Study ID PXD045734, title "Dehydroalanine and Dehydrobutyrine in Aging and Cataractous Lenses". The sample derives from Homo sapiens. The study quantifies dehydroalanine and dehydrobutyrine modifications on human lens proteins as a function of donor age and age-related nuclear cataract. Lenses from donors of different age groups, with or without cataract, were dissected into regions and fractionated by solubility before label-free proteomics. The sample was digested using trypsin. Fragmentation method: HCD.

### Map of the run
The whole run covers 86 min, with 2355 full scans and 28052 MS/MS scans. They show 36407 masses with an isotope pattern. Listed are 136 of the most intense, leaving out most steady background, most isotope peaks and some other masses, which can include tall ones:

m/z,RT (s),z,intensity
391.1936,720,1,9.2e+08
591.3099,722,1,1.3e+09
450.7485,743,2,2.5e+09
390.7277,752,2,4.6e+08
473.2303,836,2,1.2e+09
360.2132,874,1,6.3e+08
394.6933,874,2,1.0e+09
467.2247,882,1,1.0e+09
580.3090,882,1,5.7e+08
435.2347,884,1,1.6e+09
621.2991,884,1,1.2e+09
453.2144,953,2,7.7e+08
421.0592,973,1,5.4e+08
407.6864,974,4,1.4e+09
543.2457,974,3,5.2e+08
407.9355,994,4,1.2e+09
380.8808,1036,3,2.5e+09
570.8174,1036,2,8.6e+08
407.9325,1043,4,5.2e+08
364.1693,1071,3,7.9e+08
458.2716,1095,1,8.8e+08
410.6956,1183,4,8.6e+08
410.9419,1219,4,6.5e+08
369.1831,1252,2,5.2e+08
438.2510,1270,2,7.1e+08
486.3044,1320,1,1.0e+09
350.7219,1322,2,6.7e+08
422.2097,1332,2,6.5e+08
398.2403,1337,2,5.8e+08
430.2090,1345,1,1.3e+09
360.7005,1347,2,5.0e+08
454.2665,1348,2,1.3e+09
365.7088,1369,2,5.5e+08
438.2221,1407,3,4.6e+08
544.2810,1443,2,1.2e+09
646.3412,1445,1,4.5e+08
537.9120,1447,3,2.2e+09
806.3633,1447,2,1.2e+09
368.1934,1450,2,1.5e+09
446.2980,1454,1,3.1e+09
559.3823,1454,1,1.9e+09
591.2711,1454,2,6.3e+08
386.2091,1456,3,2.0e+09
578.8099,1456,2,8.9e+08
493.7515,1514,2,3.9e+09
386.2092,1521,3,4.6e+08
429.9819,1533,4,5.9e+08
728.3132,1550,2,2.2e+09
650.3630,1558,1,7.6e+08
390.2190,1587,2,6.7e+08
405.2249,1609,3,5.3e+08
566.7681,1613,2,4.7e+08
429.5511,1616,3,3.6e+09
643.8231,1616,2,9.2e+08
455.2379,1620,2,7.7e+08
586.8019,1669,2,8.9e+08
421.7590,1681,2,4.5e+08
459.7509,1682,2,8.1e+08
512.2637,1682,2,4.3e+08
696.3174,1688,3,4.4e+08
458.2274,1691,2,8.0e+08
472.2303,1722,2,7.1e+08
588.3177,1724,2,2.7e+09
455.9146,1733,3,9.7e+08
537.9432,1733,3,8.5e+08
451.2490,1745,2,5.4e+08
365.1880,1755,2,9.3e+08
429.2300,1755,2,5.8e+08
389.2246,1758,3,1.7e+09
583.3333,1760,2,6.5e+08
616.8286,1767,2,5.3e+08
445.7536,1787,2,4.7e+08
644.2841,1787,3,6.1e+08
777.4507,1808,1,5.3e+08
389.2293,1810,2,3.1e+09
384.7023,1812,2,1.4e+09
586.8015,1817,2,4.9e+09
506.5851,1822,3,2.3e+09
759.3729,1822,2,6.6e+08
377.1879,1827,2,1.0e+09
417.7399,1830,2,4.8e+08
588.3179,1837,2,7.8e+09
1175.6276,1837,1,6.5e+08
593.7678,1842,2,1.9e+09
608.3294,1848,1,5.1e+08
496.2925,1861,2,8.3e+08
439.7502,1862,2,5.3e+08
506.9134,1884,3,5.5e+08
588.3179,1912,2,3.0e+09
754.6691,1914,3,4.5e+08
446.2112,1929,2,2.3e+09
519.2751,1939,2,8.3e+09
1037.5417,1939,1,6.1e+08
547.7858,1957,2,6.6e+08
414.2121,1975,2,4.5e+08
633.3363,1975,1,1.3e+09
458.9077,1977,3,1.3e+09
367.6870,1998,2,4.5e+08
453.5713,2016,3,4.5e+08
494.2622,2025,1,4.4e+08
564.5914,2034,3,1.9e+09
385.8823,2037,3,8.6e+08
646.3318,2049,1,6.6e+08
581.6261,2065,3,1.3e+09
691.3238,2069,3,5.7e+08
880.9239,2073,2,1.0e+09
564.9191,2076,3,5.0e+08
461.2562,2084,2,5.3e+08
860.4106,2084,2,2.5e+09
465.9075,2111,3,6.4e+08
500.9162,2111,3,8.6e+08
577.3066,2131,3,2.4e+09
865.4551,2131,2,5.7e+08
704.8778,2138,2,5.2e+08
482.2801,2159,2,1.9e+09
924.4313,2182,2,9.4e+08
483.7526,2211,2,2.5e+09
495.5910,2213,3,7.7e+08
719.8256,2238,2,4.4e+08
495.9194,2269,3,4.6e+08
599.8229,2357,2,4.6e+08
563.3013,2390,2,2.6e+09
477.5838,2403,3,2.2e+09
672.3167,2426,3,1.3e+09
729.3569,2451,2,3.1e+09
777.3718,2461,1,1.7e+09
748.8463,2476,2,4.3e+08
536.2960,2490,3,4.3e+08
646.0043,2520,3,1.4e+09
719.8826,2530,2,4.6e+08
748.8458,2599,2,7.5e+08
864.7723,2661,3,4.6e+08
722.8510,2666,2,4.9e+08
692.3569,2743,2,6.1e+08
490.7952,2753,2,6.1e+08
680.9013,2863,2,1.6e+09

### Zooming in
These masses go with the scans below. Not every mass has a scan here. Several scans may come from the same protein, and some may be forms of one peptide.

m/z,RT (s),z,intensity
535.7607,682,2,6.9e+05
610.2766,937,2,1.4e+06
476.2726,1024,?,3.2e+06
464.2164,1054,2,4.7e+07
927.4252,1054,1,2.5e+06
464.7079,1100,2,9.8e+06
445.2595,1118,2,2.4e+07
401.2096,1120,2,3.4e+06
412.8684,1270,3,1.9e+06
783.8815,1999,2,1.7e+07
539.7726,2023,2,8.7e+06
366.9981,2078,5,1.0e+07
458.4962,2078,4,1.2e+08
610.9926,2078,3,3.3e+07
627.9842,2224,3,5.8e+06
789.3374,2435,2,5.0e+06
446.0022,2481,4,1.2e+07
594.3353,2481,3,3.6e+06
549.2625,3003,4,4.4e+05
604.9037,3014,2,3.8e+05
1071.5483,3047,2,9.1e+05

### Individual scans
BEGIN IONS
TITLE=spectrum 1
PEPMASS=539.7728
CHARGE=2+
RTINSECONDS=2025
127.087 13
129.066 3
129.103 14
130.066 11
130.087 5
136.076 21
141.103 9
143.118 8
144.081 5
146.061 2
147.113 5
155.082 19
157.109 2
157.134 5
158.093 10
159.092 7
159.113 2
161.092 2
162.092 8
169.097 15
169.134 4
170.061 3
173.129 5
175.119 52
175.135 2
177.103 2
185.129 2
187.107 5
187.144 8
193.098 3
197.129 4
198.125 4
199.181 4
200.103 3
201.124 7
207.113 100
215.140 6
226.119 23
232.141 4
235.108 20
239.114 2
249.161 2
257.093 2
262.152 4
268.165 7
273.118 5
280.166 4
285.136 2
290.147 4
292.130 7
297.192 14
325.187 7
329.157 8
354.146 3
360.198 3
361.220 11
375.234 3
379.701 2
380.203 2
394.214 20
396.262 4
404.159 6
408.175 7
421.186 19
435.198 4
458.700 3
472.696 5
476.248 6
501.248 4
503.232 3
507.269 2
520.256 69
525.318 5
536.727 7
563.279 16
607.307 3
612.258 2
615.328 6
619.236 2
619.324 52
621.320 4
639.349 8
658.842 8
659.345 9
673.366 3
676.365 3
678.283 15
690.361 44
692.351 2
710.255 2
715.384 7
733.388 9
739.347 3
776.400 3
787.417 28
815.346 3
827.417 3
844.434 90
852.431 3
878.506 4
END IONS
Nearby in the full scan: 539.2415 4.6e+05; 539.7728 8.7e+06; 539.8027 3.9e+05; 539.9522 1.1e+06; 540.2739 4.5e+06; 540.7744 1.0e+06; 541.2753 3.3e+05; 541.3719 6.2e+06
Suggested sequence: SFGPAVVMN(deam)R
How sure: 99%
Labelled peaks:
internal-GP-CO 127.09
internal-PA-CO 141.10
internal-GP 155.08
y1-H2O 157.11
y1-NH3 158.09
internal-PA 169.10
y1 175.12
a2 207.11
internal-GPA 226.12
b2 235.11
internal-PAV 268.17
y2-NH3 273.12
y2 290.15
b3 292.13
internal-GPAV 325.19
y7(2+) 394.21
y3-NH3 404.16
y3 421.19
y4-NH3 503.23
y4 520.26
y5 619.32
y6 690.36
y7 787.42
y8-NH3 827.42
y8 844.43

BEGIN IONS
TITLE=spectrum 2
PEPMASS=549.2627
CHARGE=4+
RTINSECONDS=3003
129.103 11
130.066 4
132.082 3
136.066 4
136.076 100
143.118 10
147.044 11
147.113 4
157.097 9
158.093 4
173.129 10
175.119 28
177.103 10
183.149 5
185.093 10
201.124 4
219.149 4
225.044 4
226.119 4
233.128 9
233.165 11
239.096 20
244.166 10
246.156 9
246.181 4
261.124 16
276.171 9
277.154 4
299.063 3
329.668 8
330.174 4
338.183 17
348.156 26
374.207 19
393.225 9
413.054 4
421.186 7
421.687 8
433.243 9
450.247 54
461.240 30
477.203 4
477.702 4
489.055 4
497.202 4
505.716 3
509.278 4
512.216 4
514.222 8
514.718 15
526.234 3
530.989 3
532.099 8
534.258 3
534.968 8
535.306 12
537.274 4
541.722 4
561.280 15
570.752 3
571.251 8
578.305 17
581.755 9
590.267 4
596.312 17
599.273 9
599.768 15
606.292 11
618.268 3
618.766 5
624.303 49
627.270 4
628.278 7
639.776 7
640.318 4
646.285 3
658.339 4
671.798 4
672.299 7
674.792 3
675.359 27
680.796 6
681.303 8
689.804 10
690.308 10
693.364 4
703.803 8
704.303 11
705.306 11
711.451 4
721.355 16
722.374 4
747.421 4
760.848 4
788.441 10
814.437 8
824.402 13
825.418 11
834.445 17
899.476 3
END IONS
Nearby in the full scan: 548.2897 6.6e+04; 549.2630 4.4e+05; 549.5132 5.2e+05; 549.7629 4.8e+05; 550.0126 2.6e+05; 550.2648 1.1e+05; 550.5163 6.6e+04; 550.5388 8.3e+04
Suggested sequence: SPYLYPLYGLGELPQGFAR + an iron(III) ion in place of three protons (+52.911 Da) (site open)
How sure: 90%
Labelled peaks:
Imm-Y 136.08
a2 157.10
y1-NH3 158.09
y1 175.12
b2 185.09
internal-PQ 226.12
internal-PY-CO 233.13
y2 246.16
internal-PY 261.12
internal-YL 277.15
y6-NH3(2+) 329.67
y6(2+) 338.18
b3 348.16
internal-PYL 374.21
y3 393.23
a4 433.24
y4 450.25
b4 461.24
internal-PYLY 537.27
y5-NH3 561.28
y10(2+) 570.75
y5 578.31
y11-H2O(2+) 590.27
a5 596.31
b5-H2O 606.29
b5 624.30
y12-H2O(2+) 671.80
y6 675.36
y12(2+) 680.80
y12(2+) M+1 681.30
a6 693.36
b6 721.36
y7 788.44
b7 834.45

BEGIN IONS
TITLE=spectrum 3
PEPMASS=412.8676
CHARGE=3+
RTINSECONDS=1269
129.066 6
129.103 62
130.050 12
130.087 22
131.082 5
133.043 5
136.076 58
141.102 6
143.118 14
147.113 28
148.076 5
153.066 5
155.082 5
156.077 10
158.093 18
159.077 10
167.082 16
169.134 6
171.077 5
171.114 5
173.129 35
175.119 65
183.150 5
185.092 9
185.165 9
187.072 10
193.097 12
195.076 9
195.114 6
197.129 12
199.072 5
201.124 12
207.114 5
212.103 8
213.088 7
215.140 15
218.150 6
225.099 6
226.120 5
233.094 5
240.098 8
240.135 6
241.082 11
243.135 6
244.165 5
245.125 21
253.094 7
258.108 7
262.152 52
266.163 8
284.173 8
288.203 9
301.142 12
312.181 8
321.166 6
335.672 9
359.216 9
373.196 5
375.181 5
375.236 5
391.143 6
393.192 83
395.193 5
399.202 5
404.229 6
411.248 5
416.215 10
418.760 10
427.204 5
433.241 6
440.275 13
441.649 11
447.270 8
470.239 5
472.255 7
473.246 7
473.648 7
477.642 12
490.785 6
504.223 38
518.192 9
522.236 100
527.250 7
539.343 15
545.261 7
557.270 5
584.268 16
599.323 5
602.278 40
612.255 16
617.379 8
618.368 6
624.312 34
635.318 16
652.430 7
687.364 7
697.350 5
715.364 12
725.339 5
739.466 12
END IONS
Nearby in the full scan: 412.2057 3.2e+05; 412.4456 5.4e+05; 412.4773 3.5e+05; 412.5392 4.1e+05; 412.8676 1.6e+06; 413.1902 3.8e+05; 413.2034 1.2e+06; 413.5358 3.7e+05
Suggested sequence: KSAEQ(deam)GLEMSR
How sure: 98%
Labelled peaks:
y1-NH3 158.09
y1 175.12
y2-NH3 245.13
y2 262.15
y3-H2O 375.18
y3 393.19
b4 416.22
y4-H2O 504.22
y4 522.24
b5-H2O 527.25
b5 545.26
b6-H2O 584.27
b6 602.28
y5 635.32
a7 687.36
b7-H2O 697.35
b7 715.36

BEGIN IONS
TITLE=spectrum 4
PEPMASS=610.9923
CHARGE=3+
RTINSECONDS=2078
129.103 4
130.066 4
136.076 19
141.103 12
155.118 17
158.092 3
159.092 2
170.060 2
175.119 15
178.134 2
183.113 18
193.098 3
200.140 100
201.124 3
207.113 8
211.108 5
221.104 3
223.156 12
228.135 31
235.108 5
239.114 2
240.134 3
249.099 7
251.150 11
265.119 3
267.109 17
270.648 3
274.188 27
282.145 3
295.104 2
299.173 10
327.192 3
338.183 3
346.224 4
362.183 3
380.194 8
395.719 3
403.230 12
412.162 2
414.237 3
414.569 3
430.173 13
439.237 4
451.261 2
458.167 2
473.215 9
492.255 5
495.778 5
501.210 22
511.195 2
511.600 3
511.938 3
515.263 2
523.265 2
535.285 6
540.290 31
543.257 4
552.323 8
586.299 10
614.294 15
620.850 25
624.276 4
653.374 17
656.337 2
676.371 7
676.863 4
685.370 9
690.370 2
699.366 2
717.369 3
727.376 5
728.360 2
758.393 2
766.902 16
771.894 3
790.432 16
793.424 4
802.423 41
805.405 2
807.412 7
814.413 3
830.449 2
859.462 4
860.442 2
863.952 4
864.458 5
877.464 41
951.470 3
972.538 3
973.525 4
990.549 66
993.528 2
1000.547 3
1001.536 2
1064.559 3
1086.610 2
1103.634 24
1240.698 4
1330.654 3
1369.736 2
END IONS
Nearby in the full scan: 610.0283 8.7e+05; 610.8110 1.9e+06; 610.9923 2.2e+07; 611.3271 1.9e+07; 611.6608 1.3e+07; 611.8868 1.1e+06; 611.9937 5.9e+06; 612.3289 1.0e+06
Suggested sequence: NIAYEHILSHLHEVR
How sure: 99%
Labelled peaks:
Imm-Y 136.08
y1-NH3 158.09
y1 175.12
internal-LS-H2O 183.11
a2 200.14
internal-LS 201.12
internal-AY-CO 207.11
b2-NH3 211.11
internal-HI-CO 223.16
b2 228.14
internal-AY 235.11
internal-EH-CO 239.11
internal-EH-H2O 249.10
internal-HI 251.15
internal-EH 267.11
y4(2+) 270.65
y2 274.19
b3-NH3 282.15
b3 299.17
y5(2+) 327.19
internal-LSH 338.18
internal-EHI-H2O 362.18
internal-EHI 380.19
y6(2+) 395.72
y3 403.23
internal-YEH-H2O 412.16
internal-YEH 430.17
y7(2+) 439.24
y8(2+) 495.78
internal-AYEH 501.21
y4-NH3 523.27
y13(3+) 535.29
y4 540.29
internal-YEHI 543.26
y9(2+) 552.32
y10(2+) 620.85
y5 653.37
y11-H2O(2+) 676.37
y11-NH3(2+) 676.86
y11(2+) 685.37
y12-NH3(2+) 758.39
y12(2+) 766.90
y6 790.43
y13-H2O(2+) 793.42
y13(2+) 802.42
y7-H2O 859.46
y7-NH3 860.44
y7 877.46
y8-H2O 972.54
y8-NH3 973.53
y8 990.55
y9-NH3 1086.61
y9 1103.63
y10 1240.70
y11 1369.74

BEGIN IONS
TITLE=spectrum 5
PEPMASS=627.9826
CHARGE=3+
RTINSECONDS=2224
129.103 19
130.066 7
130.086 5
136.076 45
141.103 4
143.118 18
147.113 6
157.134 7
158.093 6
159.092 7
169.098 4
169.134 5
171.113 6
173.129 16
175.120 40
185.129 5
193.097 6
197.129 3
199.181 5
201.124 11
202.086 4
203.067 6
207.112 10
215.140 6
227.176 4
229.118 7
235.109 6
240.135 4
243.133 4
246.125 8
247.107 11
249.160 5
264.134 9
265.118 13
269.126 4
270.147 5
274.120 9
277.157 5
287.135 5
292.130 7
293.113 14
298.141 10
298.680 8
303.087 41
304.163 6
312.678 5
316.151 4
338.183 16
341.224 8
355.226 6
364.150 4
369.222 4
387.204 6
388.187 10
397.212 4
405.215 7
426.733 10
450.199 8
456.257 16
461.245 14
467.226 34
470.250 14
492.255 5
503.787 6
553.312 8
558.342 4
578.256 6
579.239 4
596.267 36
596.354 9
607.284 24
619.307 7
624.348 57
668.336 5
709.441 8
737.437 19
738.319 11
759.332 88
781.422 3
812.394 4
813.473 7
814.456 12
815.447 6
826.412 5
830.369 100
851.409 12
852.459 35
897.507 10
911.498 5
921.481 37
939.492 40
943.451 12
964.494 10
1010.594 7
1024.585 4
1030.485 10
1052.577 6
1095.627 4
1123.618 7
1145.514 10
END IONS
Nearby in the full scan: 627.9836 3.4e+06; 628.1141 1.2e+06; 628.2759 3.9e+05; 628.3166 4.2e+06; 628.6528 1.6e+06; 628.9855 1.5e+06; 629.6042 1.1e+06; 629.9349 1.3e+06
Suggested sequence: ALRDPALDSLAYEYER
How sure: 99%
Labelled peaks:
Imm-Y 136.08
internal-PA-CO 141.10
a2 157.13
y1-NH3 158.09
internal-PA 169.10
internal-SL-CO 173.13
y1 175.12
b2 185.13
internal-SL 201.12
internal-DS 203.07
internal-AY-CO 207.11
internal-LD 229.12
internal-AY 235.11
internal-YE-CO 265.12
b5(2+) 277.16
y2-NH3 287.14
internal-YE 293.11
internal-LDS-H2O 298.14
y2 304.16
b6(2+) 312.68
internal-LDS 316.15
internal-AYE 364.15
b7(2+) 369.22
internal-DPAL 397.21
b8(2+) 426.73
y3-NH3 450.20
b4 456.26
b9-H2O(2+) 461.25
y3 467.23
b9(2+) 470.25
b5 553.31
y4-H2O 578.26
y4-NH3 579.24
y4 596.27
a6 596.35
b6 624.35
a7 709.44
b7 737.44
y5 759.33
y6 830.37
b8 852.46
a9 911.50
b9-H2O 921.48
b9 939.49
y7 943.45
a10 1024.59
y8 1030.49
b10 1052.58
b11 1123.62
y9 1145.51
Probable co-eluting peptide: QYLLMPGDYR, 2+, precursor 628.31. Ions: b2 292.13, y2 338.18, b3 405.22, y5 607.28, y7 851.41, y8 964.49

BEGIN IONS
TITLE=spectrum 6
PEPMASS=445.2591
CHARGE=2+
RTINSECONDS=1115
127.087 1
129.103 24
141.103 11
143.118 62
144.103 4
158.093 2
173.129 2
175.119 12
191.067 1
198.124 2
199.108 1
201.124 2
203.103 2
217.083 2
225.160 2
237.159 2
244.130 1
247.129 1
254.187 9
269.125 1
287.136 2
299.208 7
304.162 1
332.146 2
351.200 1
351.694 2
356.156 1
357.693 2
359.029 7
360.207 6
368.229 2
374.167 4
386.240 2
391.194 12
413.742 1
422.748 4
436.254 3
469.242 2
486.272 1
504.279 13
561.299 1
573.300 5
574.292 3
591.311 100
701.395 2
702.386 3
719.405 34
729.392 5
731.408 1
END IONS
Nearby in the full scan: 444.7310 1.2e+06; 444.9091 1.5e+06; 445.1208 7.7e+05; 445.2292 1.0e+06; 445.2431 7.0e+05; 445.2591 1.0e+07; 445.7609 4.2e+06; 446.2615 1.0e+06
Suggested sequence: KKESLER
How sure: 15%
Other contenders: AVKESSIR, 15%; other, 70%
More than one peptide fits the precursor and some of the fragments.
Labelled peaks, assuming the first:
y1-NH3 158.09
y1 175.12
y4-NH3(2+) 244.13
y2-NH3 287.14
y2 304.16
b3-H2O 368.23
b3 386.24
parent-H2O(2+) 436.25
y4-H2O 486.27
y4 504.28

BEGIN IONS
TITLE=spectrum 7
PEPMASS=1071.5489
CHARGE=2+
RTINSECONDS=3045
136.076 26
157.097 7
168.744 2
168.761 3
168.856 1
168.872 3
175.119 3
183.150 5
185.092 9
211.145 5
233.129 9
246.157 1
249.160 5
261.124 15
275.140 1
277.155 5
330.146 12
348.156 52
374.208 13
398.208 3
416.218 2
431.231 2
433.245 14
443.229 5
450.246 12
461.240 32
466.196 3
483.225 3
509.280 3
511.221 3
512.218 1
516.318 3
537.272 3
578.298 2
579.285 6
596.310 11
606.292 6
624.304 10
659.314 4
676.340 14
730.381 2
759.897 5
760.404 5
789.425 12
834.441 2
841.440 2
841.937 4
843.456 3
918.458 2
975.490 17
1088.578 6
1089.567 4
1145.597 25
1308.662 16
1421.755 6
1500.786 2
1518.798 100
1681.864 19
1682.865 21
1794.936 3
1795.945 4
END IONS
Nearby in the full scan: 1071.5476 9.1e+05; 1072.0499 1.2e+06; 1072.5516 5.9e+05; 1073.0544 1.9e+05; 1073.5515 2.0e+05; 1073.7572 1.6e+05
Compared with scan 2, the neutral mass is about 51.94 Da lighter. Shared peaks include scan 2's b2, b3, b4, b5, b7, y1, y2 and y4.
Suggested sequence: SPYLYPLYGLGELPQ(deam)GFAR
How sure: 98%
Labelled peaks:
Imm-Y 136.08
a2 157.10
y1 175.12
internal-PL-CO 183.15
b2 185.09
internal-PL 211.15
internal-PY-CO 233.13
y2 246.16
internal-YL-CO 249.16
internal-PY 261.12
internal-YL 277.16
b3-H2O 330.15
b3 348.16
internal-PYL 374.21
internal-PLYG 431.23
a4 433.25
b4-H2O 443.23
y4 450.25
b4 461.24
internal-PYLY 537.27
y5 579.29
a5 596.31
b5-H2O 606.29
b5 624.30
y6-NH3 659.31
y6 676.34
y14(2+) 759.90
y14(2+) M+1 760.40
y7 789.43
b7 834.44
y15(2+) 841.44
y9 975.49
y10 1088.58
y11 1145.60
y12 1308.66
y13 1421.76
y14-H2O 1500.79
y14 1518.80
y15 1681.86
y15 M+1 1682.87
y16 1794.94
y16 M+1 1795.95

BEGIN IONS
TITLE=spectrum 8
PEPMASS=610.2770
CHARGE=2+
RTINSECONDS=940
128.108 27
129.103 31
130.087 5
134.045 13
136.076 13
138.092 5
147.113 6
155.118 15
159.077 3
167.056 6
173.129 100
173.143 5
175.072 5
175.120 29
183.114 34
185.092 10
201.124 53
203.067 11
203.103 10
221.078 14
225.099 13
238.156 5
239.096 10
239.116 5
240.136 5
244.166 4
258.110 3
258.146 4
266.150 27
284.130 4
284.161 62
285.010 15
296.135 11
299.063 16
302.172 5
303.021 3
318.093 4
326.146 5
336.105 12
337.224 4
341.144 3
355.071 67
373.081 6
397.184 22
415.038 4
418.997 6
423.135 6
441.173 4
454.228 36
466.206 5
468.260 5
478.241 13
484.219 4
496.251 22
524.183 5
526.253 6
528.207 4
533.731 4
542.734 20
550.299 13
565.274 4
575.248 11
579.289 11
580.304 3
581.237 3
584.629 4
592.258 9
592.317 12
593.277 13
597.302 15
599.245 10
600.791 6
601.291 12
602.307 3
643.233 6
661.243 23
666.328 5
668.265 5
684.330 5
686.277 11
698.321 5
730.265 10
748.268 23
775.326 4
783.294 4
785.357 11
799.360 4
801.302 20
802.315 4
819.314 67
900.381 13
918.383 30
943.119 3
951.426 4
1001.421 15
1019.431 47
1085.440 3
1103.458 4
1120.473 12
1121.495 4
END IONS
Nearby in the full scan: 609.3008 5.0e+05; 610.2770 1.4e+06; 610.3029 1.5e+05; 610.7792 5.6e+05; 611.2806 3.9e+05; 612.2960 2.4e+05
Suggested sequence: VTTVASHTSDSD
How sure: 99%
Labelled peaks:
y1 134.05
internal-AS 159.08
a2 173.13
b2-H2O 183.11
internal-TT-H2O 185.09
b2 201.12
y2-H2O 203.07
internal-TT 203.10
y2 221.08
internal-SH 225.10
internal-HT 239.12
internal-VAS-H2O 240.14
internal-VAS 258.15
b3-H2O 284.16
internal-ASH 296.14
b3 302.17
y3-H2O 318.09
internal-SHT 326.15
y3 336.11
internal-ASHT 397.18
y4 423.14
internal-HTSD 441.17
y5 524.18
y6-H2O 643.23
y6 661.24
y7-H2O 730.27
y8-H2O 801.30
y8 819.31
y9 918.38
y10-H2O 1001.42
y10 1019.43
y11 1120.47

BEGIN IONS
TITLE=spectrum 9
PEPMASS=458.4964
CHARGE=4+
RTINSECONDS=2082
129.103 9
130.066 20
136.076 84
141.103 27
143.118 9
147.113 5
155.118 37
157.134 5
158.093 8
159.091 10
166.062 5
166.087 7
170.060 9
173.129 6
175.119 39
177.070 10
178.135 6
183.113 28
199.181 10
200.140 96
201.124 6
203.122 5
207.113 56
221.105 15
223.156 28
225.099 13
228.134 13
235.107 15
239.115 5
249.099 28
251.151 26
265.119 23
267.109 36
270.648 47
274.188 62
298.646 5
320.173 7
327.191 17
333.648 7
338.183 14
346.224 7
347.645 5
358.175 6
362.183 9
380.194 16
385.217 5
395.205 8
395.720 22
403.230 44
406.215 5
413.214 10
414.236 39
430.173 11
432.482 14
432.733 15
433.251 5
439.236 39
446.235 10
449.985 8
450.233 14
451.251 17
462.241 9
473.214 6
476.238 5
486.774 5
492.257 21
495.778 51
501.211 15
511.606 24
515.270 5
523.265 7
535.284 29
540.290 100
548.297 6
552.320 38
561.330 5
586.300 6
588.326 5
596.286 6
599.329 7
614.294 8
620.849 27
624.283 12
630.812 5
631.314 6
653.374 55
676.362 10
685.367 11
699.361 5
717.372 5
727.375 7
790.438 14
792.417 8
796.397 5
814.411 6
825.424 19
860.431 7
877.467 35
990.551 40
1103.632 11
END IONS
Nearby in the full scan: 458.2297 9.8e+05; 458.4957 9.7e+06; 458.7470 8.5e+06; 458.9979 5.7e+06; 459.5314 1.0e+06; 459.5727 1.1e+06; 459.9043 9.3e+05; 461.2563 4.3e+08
Same neutral mass as scan 4, at another charge and at about the same time. Recurring here: that scan's y7(2+), y8, y8(2+), y9, y9(2+), y10(2+), y11(2+) and y13(3+).
Suggested sequence: NIAYEHILSHLHEVR
How sure: 99%
Labelled peaks:
Imm-Y 136.08
y1-NH3 158.09
internal-LS-CO 173.13
y1 175.12
internal-LS-H2O 183.11
a2 200.14
internal-LS 201.12
internal-AY-CO 207.11
internal-HI-CO 223.16
internal-SH 225.10
b2 228.13
internal-AY 235.11
internal-EH-CO 239.12
internal-EH-H2O 249.10
internal-HI 251.15
internal-EH 267.11
y4(2+) 270.65
y2 274.19
internal-LSH-H2O 320.17
y5(2+) 327.19
internal-LSH 338.18
internal-EHI-H2O 362.18
internal-EHI 380.19
y3-H2O 385.22
y6(2+) 395.72
y3 403.23
y10(3+) 414.24
internal-YEH 430.17
y7(2+) 439.24
y8-H2O(2+) 486.77
y8(2+) 495.78
internal-AYEH 501.21
y12(3+) 511.61
y4-NH3 523.27
y13(3+) 535.28
y4 540.29
y9(2+) 552.32
y10(2+) 620.85
y5 653.37
y11-H2O(2+) 676.36
y11(2+) 685.37
y6 790.44
y7-NH3 860.43
y7 877.47
y8 990.55
y9 1103.63

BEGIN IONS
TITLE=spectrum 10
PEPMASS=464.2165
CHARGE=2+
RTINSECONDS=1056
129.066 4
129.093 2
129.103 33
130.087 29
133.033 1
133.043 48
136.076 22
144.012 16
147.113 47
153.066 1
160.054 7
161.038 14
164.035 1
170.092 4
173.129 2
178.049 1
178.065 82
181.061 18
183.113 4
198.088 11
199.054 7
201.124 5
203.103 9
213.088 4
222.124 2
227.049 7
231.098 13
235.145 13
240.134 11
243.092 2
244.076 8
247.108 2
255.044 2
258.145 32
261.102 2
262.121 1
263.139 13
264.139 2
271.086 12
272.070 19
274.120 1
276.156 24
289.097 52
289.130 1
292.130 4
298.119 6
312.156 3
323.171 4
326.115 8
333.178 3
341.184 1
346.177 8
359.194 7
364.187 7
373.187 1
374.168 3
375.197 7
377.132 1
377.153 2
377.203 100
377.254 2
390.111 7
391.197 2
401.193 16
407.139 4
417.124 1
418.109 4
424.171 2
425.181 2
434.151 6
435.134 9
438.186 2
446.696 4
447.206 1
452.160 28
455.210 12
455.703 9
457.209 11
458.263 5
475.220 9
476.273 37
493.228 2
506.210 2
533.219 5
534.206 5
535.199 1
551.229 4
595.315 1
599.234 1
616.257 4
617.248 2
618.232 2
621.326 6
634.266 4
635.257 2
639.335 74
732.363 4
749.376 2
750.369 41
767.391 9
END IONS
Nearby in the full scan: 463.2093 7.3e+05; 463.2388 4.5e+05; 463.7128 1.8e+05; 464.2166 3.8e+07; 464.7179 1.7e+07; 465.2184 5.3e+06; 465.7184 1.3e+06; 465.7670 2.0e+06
Suggested sequence: C(cam)QYVTEK
How sure: 99%
Labelled peaks:
y1-H2O 129.10
y1-NH3 130.09
a1 133.04
Imm-Y 136.08
y1 147.11
internal-VT-CO 173.13
internal-VT-H2O 183.11
internal-VT 201.12
internal-TE-CO 203.10
internal-TE-H2O 213.09
internal-TE 231.10
internal-YV-CO 235.15
y2-H2O 258.15
a2 261.10
internal-YV 263.14
b2-H2O 271.09
b2-NH3 272.07
y2 276.16
b2 289.10
internal-QY 292.13
internal-YVT-H2O 346.18
y3-H2O 359.19
internal-YVT 364.19
y6-H2O(2+) 375.20
y3 377.20
internal-QYV 391.20
b3-H2O 434.15
b3-NH3 435.13
b3 452.16
parent-H2O(2+) 455.21
parent-NH3(2+) 455.70
y4-H2O 458.26
y4 476.27
internal-YVTE 493.23
b4-H2O 533.22
b4-NH3 534.21
b4 551.23
y5-H2O 621.33
b5-H2O 634.27
b5-NH3 635.26
y5 639.34
y6-NH3 750.37
y6 767.39

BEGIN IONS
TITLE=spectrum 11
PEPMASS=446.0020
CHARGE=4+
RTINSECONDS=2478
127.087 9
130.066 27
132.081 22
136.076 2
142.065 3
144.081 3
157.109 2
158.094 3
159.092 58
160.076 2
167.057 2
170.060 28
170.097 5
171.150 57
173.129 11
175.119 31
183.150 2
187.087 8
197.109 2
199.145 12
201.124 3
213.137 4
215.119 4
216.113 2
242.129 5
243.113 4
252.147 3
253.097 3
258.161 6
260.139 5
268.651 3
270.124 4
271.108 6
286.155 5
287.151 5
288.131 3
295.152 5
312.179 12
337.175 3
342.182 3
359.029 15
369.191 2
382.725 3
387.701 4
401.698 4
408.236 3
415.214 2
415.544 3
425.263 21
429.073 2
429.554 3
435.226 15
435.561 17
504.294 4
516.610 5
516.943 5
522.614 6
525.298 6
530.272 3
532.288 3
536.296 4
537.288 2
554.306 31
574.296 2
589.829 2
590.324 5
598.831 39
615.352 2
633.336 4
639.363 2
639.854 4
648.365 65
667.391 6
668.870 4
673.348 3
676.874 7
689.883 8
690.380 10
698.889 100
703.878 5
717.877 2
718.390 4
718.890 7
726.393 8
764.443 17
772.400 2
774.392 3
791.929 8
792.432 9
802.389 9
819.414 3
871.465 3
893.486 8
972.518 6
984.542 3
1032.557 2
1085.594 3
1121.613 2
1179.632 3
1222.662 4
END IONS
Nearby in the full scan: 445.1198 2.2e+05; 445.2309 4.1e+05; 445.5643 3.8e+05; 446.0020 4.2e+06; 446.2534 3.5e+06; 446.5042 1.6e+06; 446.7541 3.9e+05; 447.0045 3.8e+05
Suggested sequence: VVWTVFREPIQ(deam)LHR
How sure: 99%
Labelled peaks:
y1-H2O 157.11
y1-NH3 158.09
Imm-W 159.09
a2 171.15
internal-TV-CO 173.13
y1 175.12
b2 199.15
internal-TV 201.12
y3(2+) 213.14
internal-VW-CO 258.16
internal-VW 286.16
y2-NH3 295.15
y2 312.18
y6(2+) 382.73
y3-NH3 408.24
y3 425.26
internal-TVFR 504.29
y8(2+) 525.30
internal-FREP 530.27
internal-VFRE 532.29
b13(3+) 536.30
y4 554.31
y9-H2O(2+) 589.83
y9-NH3(2+) 590.32
y9(2+) 598.83
y10-H2O(2+) 639.36
y10-NH3(2+) 639.85
y10(2+) 648.37
y5 667.39
y11-H2O(2+) 689.88
y11-NH3(2+) 690.38
y11(2+) 698.89
y6 764.44
y12(2+) 791.93
y12(2+) M+1 792.43
y7 893.49
y8-NH3 1032.56
y9-NH3 1179.63

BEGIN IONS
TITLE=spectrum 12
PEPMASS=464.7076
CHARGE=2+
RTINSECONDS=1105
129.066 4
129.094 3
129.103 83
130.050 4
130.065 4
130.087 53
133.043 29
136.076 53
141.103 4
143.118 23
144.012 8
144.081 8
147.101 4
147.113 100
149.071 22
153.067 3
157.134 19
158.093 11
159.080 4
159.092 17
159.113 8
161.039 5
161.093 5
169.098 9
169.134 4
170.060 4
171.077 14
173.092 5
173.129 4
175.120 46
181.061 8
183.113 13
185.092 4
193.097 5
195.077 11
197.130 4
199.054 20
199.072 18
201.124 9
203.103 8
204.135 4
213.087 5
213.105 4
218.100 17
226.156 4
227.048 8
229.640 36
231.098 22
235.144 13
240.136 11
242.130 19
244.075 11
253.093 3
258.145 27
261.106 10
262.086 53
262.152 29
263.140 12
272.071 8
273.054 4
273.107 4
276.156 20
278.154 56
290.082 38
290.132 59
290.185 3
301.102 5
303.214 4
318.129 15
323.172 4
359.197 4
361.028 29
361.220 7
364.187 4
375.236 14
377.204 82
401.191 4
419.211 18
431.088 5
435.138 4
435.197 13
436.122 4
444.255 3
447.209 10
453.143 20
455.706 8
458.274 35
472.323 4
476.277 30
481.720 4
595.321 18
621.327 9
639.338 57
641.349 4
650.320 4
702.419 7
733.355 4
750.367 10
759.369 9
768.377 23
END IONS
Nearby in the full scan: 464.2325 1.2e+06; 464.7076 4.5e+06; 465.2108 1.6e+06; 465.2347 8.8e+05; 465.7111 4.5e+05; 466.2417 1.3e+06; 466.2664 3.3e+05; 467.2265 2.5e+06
Relative to scan 10, this peptide measures about 0.98 Da heavier. The peaks in common include that scan's y1, y2, y3, y4 and y5. Moved by the same mass: scan 10's b2 to 290.08, b3 to 453.14, y6 to 768.38.
Suggested sequence: C(cam)Q(deam)YVTEK
How sure: 99%
Labelled peaks:
y1-H2O 129.10
y1-NH3 130.09
a1 133.04
Imm-Y 136.08
y1 147.11
y2-H2O 258.15
a2 262.09
b2-H2O 272.07
b2-NH3 273.05
y2 276.16
b2 290.08
y3-H2O 359.20
internal-YVT 364.19
y3 377.20
b3-H2O 435.14
b3-NH3 436.12
b3 453.14
parent-H2O(2+) 455.71
y4 476.28
y5-H2O 621.33
y5 639.34
y6-H2O 750.37
y6 768.38

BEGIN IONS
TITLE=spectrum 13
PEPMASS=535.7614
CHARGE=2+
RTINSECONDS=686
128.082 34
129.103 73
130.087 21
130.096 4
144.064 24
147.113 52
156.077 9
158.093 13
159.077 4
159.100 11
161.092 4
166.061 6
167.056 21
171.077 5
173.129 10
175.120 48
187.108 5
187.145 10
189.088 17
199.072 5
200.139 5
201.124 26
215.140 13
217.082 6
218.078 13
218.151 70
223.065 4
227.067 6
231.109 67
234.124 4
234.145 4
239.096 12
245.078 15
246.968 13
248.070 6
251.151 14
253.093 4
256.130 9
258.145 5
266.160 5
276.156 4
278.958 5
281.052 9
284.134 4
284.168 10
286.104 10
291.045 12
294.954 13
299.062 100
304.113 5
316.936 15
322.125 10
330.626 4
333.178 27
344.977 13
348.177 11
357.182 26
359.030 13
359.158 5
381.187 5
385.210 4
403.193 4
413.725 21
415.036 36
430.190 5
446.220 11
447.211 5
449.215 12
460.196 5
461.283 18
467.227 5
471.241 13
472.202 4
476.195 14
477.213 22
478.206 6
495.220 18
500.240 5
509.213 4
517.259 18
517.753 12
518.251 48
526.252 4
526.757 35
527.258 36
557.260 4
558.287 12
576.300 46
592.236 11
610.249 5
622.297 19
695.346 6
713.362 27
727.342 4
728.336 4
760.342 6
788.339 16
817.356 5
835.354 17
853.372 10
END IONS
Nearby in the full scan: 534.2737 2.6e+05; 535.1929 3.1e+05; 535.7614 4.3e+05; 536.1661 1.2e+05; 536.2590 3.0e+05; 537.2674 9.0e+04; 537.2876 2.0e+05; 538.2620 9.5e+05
Suggested sequence: EDIHDKN(deam)AK
How sure: 99%
Labelled peaks:
y1-H2O 129.10
y1-NH3 130.09
y1 147.11
y2-H2O 200.14
y2-NH3 201.12
a2 217.08
y2 218.15
b2-H2O 227.07
b2 245.08
y3 333.18
y6-H2O(2+) 348.18
y6(2+) 357.18
internal-DKN(deam) 359.16
internal-HDK 381.19
y7(2+) 413.73
a4 467.23
y8(2+) 471.24
b4-H2O 477.21
b4 495.22
parent-H2O(2+) 526.76
parent-H2O(2+) M+1 527.26
y5-H2O 558.29
y5 576.30
b5-H2O 592.24
b5 610.25
y6-H2O 695.35
y6 713.36
b7-H2O 835.35
b7 853.37

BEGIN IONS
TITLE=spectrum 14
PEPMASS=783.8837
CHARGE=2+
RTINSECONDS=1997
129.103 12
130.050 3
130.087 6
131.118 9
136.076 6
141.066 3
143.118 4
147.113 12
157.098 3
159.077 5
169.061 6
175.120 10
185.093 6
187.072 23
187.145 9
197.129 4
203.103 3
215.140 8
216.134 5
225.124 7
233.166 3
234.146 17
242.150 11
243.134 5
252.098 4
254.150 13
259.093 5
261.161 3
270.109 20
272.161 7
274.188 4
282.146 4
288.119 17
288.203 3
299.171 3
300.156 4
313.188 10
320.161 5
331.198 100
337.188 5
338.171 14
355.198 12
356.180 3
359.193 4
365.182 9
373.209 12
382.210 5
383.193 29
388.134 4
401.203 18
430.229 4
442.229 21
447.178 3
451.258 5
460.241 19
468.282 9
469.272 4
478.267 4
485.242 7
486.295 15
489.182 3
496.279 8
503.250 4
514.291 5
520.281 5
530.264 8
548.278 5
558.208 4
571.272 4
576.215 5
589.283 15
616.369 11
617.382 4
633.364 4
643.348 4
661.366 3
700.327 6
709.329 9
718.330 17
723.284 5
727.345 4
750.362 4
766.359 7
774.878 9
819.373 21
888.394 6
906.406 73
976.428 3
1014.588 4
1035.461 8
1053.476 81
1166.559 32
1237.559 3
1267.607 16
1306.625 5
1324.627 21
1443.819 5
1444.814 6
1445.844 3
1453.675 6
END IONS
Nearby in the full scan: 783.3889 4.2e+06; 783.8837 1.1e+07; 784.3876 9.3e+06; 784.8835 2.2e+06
Suggested sequence: LQ(deam)GTLFSTEEEPSK
How sure: 99%
Labelled peaks:
y1-H2O 129.10
y1-NH3 130.09
internal-GT-H2O 141.07
y1 147.11
internal-PS-CO 157.10
internal-GT 159.08
internal-PS 185.09
internal-Q(deam)G 187.07
a2 215.14
y2-H2O 216.13
b2-H2O 225.12
internal-LF-CO 233.17
y2 234.15
b2 243.13
internal-EE 259.09
internal-LF 261.16
internal-Q(deam)GT-H2O 270.11
a3 272.16
b3-H2O 282.15
internal-Q(deam)GT 288.12
b3 300.16
y3-H2O 313.19
y3 331.20
a4 373.21
b4-H2O 383.19
internal-EEE 388.13
b4 401.20
y4-H2O 442.23
y4 460.24
a5 486.30
internal-TEEE 489.18
b5-H2O 496.28
b5 514.29
y5-H2O 571.27
y5 589.28
b6-H2O 643.35
y6 718.33
y13(2+) 727.35
parent-H2O(2+) 774.88
y7 819.37
y8-H2O 888.39
y8 906.41
y9-H2O 1035.46
y9 1053.48
y10 1166.56
y11 1267.61
y12-H2O 1306.63
y12 1324.63
y13 1453.68

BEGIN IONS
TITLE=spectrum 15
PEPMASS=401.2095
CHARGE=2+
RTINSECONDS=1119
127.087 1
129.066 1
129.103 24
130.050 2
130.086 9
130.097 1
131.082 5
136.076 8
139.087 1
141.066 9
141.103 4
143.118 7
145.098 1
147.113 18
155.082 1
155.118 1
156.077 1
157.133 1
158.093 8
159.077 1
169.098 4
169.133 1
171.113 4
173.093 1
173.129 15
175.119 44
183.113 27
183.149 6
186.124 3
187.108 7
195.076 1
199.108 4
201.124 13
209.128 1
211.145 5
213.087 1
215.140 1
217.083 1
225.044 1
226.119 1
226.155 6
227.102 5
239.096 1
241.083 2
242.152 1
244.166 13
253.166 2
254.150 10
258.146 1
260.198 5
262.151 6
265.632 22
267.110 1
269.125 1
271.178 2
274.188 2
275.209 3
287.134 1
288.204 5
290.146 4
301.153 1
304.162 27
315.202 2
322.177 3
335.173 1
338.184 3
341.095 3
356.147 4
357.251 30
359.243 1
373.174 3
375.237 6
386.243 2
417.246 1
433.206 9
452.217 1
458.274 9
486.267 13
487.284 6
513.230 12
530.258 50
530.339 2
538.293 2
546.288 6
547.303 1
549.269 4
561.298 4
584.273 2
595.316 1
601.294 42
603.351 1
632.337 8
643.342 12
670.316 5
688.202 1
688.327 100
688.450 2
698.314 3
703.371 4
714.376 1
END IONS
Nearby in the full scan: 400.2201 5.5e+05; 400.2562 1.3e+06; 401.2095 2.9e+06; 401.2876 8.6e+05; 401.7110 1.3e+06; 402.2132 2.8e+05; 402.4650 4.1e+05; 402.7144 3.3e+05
Suggested sequence: ISAPQ(deam)ER
How sure: 99%
Labelled peaks:
internal-SA-CO 131.08
internal-SA-H2O 141.07
internal-AP-CO 141.10
y1-NH3 158.09
internal-SA 159.08
internal-AP 169.10
a2 173.13
y1 175.12
b2-H2O 183.11
internal-PQ(deam)-CO 199.11
b2 201.12
internal-PQ(deam) 227.10
a3 244.17
b3-H2O 254.15
y4(2+) 265.63
y2-NH3 287.13
y5(2+) 301.15
y2 304.16
internal-PQ(deam)E 356.15
y3 433.21
y4-NH3 513.23
y4 530.26
y5-NH3 584.27
y5 601.29
y6-H2O 670.32
y6 688.33

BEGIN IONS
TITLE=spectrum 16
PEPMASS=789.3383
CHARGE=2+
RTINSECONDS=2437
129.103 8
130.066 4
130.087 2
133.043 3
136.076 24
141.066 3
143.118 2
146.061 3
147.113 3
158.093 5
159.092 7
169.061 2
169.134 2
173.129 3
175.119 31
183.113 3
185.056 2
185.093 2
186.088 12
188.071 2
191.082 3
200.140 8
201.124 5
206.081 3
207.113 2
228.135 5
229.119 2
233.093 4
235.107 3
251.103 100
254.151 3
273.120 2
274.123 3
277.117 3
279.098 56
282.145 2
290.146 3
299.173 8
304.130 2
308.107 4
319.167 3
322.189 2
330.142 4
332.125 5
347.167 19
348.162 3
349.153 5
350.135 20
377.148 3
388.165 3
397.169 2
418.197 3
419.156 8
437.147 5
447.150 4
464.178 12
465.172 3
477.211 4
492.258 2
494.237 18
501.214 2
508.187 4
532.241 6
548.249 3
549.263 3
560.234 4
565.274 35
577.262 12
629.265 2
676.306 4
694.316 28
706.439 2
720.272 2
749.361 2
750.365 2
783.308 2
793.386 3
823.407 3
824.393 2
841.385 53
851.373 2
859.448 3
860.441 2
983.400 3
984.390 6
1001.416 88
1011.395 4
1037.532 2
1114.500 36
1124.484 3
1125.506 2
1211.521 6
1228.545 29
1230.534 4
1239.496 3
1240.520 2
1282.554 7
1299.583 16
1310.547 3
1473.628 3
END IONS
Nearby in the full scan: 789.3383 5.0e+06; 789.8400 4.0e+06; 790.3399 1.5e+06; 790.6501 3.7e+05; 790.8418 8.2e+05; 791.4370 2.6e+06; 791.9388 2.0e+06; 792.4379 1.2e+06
Suggested sequence: DYANLC(cam)FEAFGDR
How sure: 99%
Labelled peaks:
Imm-C(cam) 133.04
Imm-Y 136.08
y1-NH3 158.09
y1 175.12
internal-AN 186.09
internal-NL-CO 200.14
internal-YA-CO 207.11
internal-NL 228.14
internal-YA 235.11
a2 251.10
y2-NH3 273.12
internal-LC(cam) 274.12
internal-FE 277.12
b2 279.10
y2 290.15
internal-ANL 299.17
internal-C(cam)F 308.11
y3-NH3 330.14
b3-H2O 332.13
y3 347.17
internal-YAN 349.15
b3 350.14
internal-NLC(cam) 388.17
internal-C(cam)FE 437.15
b4-NH3 447.15
b4 464.18
y4-NH3 477.21
y4 494.24
y8(2+) 501.21
internal-C(cam)FEA 508.19
y5-NH3 548.25
b5-NH3 560.23
y5 565.27
b5 577.26
y6-H2O 676.31
y6 694.32
b6-NH3 720.27
y7 841.39
y8-H2O 983.40
y8-NH3 984.39
y8 1001.42
y9 1114.50
y10-NH3 1211.52
y10 1228.55
y11-NH3 1282.55
y11 1299.58

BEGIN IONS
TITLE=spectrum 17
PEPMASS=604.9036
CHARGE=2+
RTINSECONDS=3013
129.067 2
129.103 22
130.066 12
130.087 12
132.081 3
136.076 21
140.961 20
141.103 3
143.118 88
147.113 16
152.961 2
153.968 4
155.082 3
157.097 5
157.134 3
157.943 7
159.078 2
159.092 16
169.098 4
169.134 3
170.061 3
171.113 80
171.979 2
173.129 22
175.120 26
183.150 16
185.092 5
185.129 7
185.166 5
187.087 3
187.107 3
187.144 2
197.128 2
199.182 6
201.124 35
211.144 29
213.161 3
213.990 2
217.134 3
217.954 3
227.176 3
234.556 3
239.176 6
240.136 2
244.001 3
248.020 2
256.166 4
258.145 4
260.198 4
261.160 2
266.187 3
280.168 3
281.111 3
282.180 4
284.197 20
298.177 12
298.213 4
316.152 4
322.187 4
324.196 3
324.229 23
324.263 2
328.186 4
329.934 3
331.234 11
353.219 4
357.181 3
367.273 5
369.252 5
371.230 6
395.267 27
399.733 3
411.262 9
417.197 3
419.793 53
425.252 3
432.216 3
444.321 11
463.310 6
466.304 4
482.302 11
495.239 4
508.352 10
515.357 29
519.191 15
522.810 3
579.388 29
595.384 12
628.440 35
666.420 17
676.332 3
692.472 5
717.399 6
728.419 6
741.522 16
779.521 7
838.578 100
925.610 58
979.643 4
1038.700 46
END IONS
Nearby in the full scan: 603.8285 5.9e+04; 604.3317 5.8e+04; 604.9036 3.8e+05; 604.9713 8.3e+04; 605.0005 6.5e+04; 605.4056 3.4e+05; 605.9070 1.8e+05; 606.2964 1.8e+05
Suggested sequence: AVLSPLIAIALK
How sure: 99%
Labelled peaks:
y1-H2O 129.10
y1-NH3 130.09
a2 143.12
y1 147.11
internal-SP-CO 157.10
internal-IA-CO 157.13
b2 171.11
internal-LS-CO 173.13
internal-PL-CO 183.15
internal-SP 185.09
internal-IA 185.13
internal-VL-CO 185.17
internal-LI-CO 199.18
internal-LS 201.12
internal-PL 211.14
internal-VL 213.16
internal-LI 227.18
internal-AIA 256.17
y2 260.20
b3-H2O 266.19
internal-LSP-H2O 280.17
b3 284.20
internal-LSP 298.18
internal-LIA 298.21
internal-PLI 324.23
y3 331.23
b4-H2O 353.22
internal-IAIA 369.25
b4 371.23
internal-PLIA 395.27
internal-LSPL 411.26
y8(2+) 419.79
y4 444.32
y9(2+) 463.31
internal-PLIAI 508.35
y5 515.36
internal-PLIAIA 579.39
y6 628.44
y7 741.52
y8 838.58
y9 925.61
y10 1038.70

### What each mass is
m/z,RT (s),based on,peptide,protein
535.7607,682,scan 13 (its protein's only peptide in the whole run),EDIHDKN(deam)AK,EMP2 (rests on one peptide)
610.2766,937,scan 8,VTTVASHTSDSD,CLU
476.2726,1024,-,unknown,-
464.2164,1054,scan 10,C(cam)QYVTEK,ALDOA (or a close relative)
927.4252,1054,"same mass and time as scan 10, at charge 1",C(cam)QYVTEK,ALDOA (or a close relative)
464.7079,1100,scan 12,C(cam)Q(deam)YVTEK,ALDOA (or a close relative)
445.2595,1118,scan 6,KKESLER (only a guess),-
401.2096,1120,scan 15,ISAPQ(deam)ER,ACTR1A (or a close relative)
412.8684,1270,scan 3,KSAEQ(deam)GLEMSR,LCTL
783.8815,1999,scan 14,LQ(deam)GTLFSTEEEPSK,CA14
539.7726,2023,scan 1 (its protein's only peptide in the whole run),SFGPAVVMN(deam)R,AQP5 (rests on one peptide)
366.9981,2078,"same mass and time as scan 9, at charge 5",NIAYEHILSHLHEVR,CA14
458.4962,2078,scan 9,NIAYEHILSHLHEVR,CA14
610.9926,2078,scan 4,NIAYEHILSHLHEVR,CA14
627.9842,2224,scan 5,ALRDPALDSLAYEYER,TRADD
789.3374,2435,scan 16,DYANLC(cam)FEAFGDR,LCTL
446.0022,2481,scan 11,VVWTVFREPIQ(deam)LHR,CA4
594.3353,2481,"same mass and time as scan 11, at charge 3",VVWTVFREPIQ(deam)LHR,CA4
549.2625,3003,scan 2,SPYLYPLYGLGELPQGFAR + an iron(III) ion in place of three protons (+52.911 Da) (site open),GDI1 (or a close relative)
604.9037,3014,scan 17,AVLSPLIAIALK,PGM5
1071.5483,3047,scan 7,SPYLYPLYGLGELPQ(deam)GFAR,GDI1 (or a close relative)

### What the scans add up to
- Scans 3 and 16: 2 peptides of Lactase-like protein (LCTL, Q6UWM7). These scans cover residues 180-192 and 310-320 of its 567 residues.
- Scans 4, 9 and 14: 2 peptides of Carbonic anhydrase 14 (CA14, Q9ULX7). These scans cover residues 171-185 and 244-257 of its 337 residues.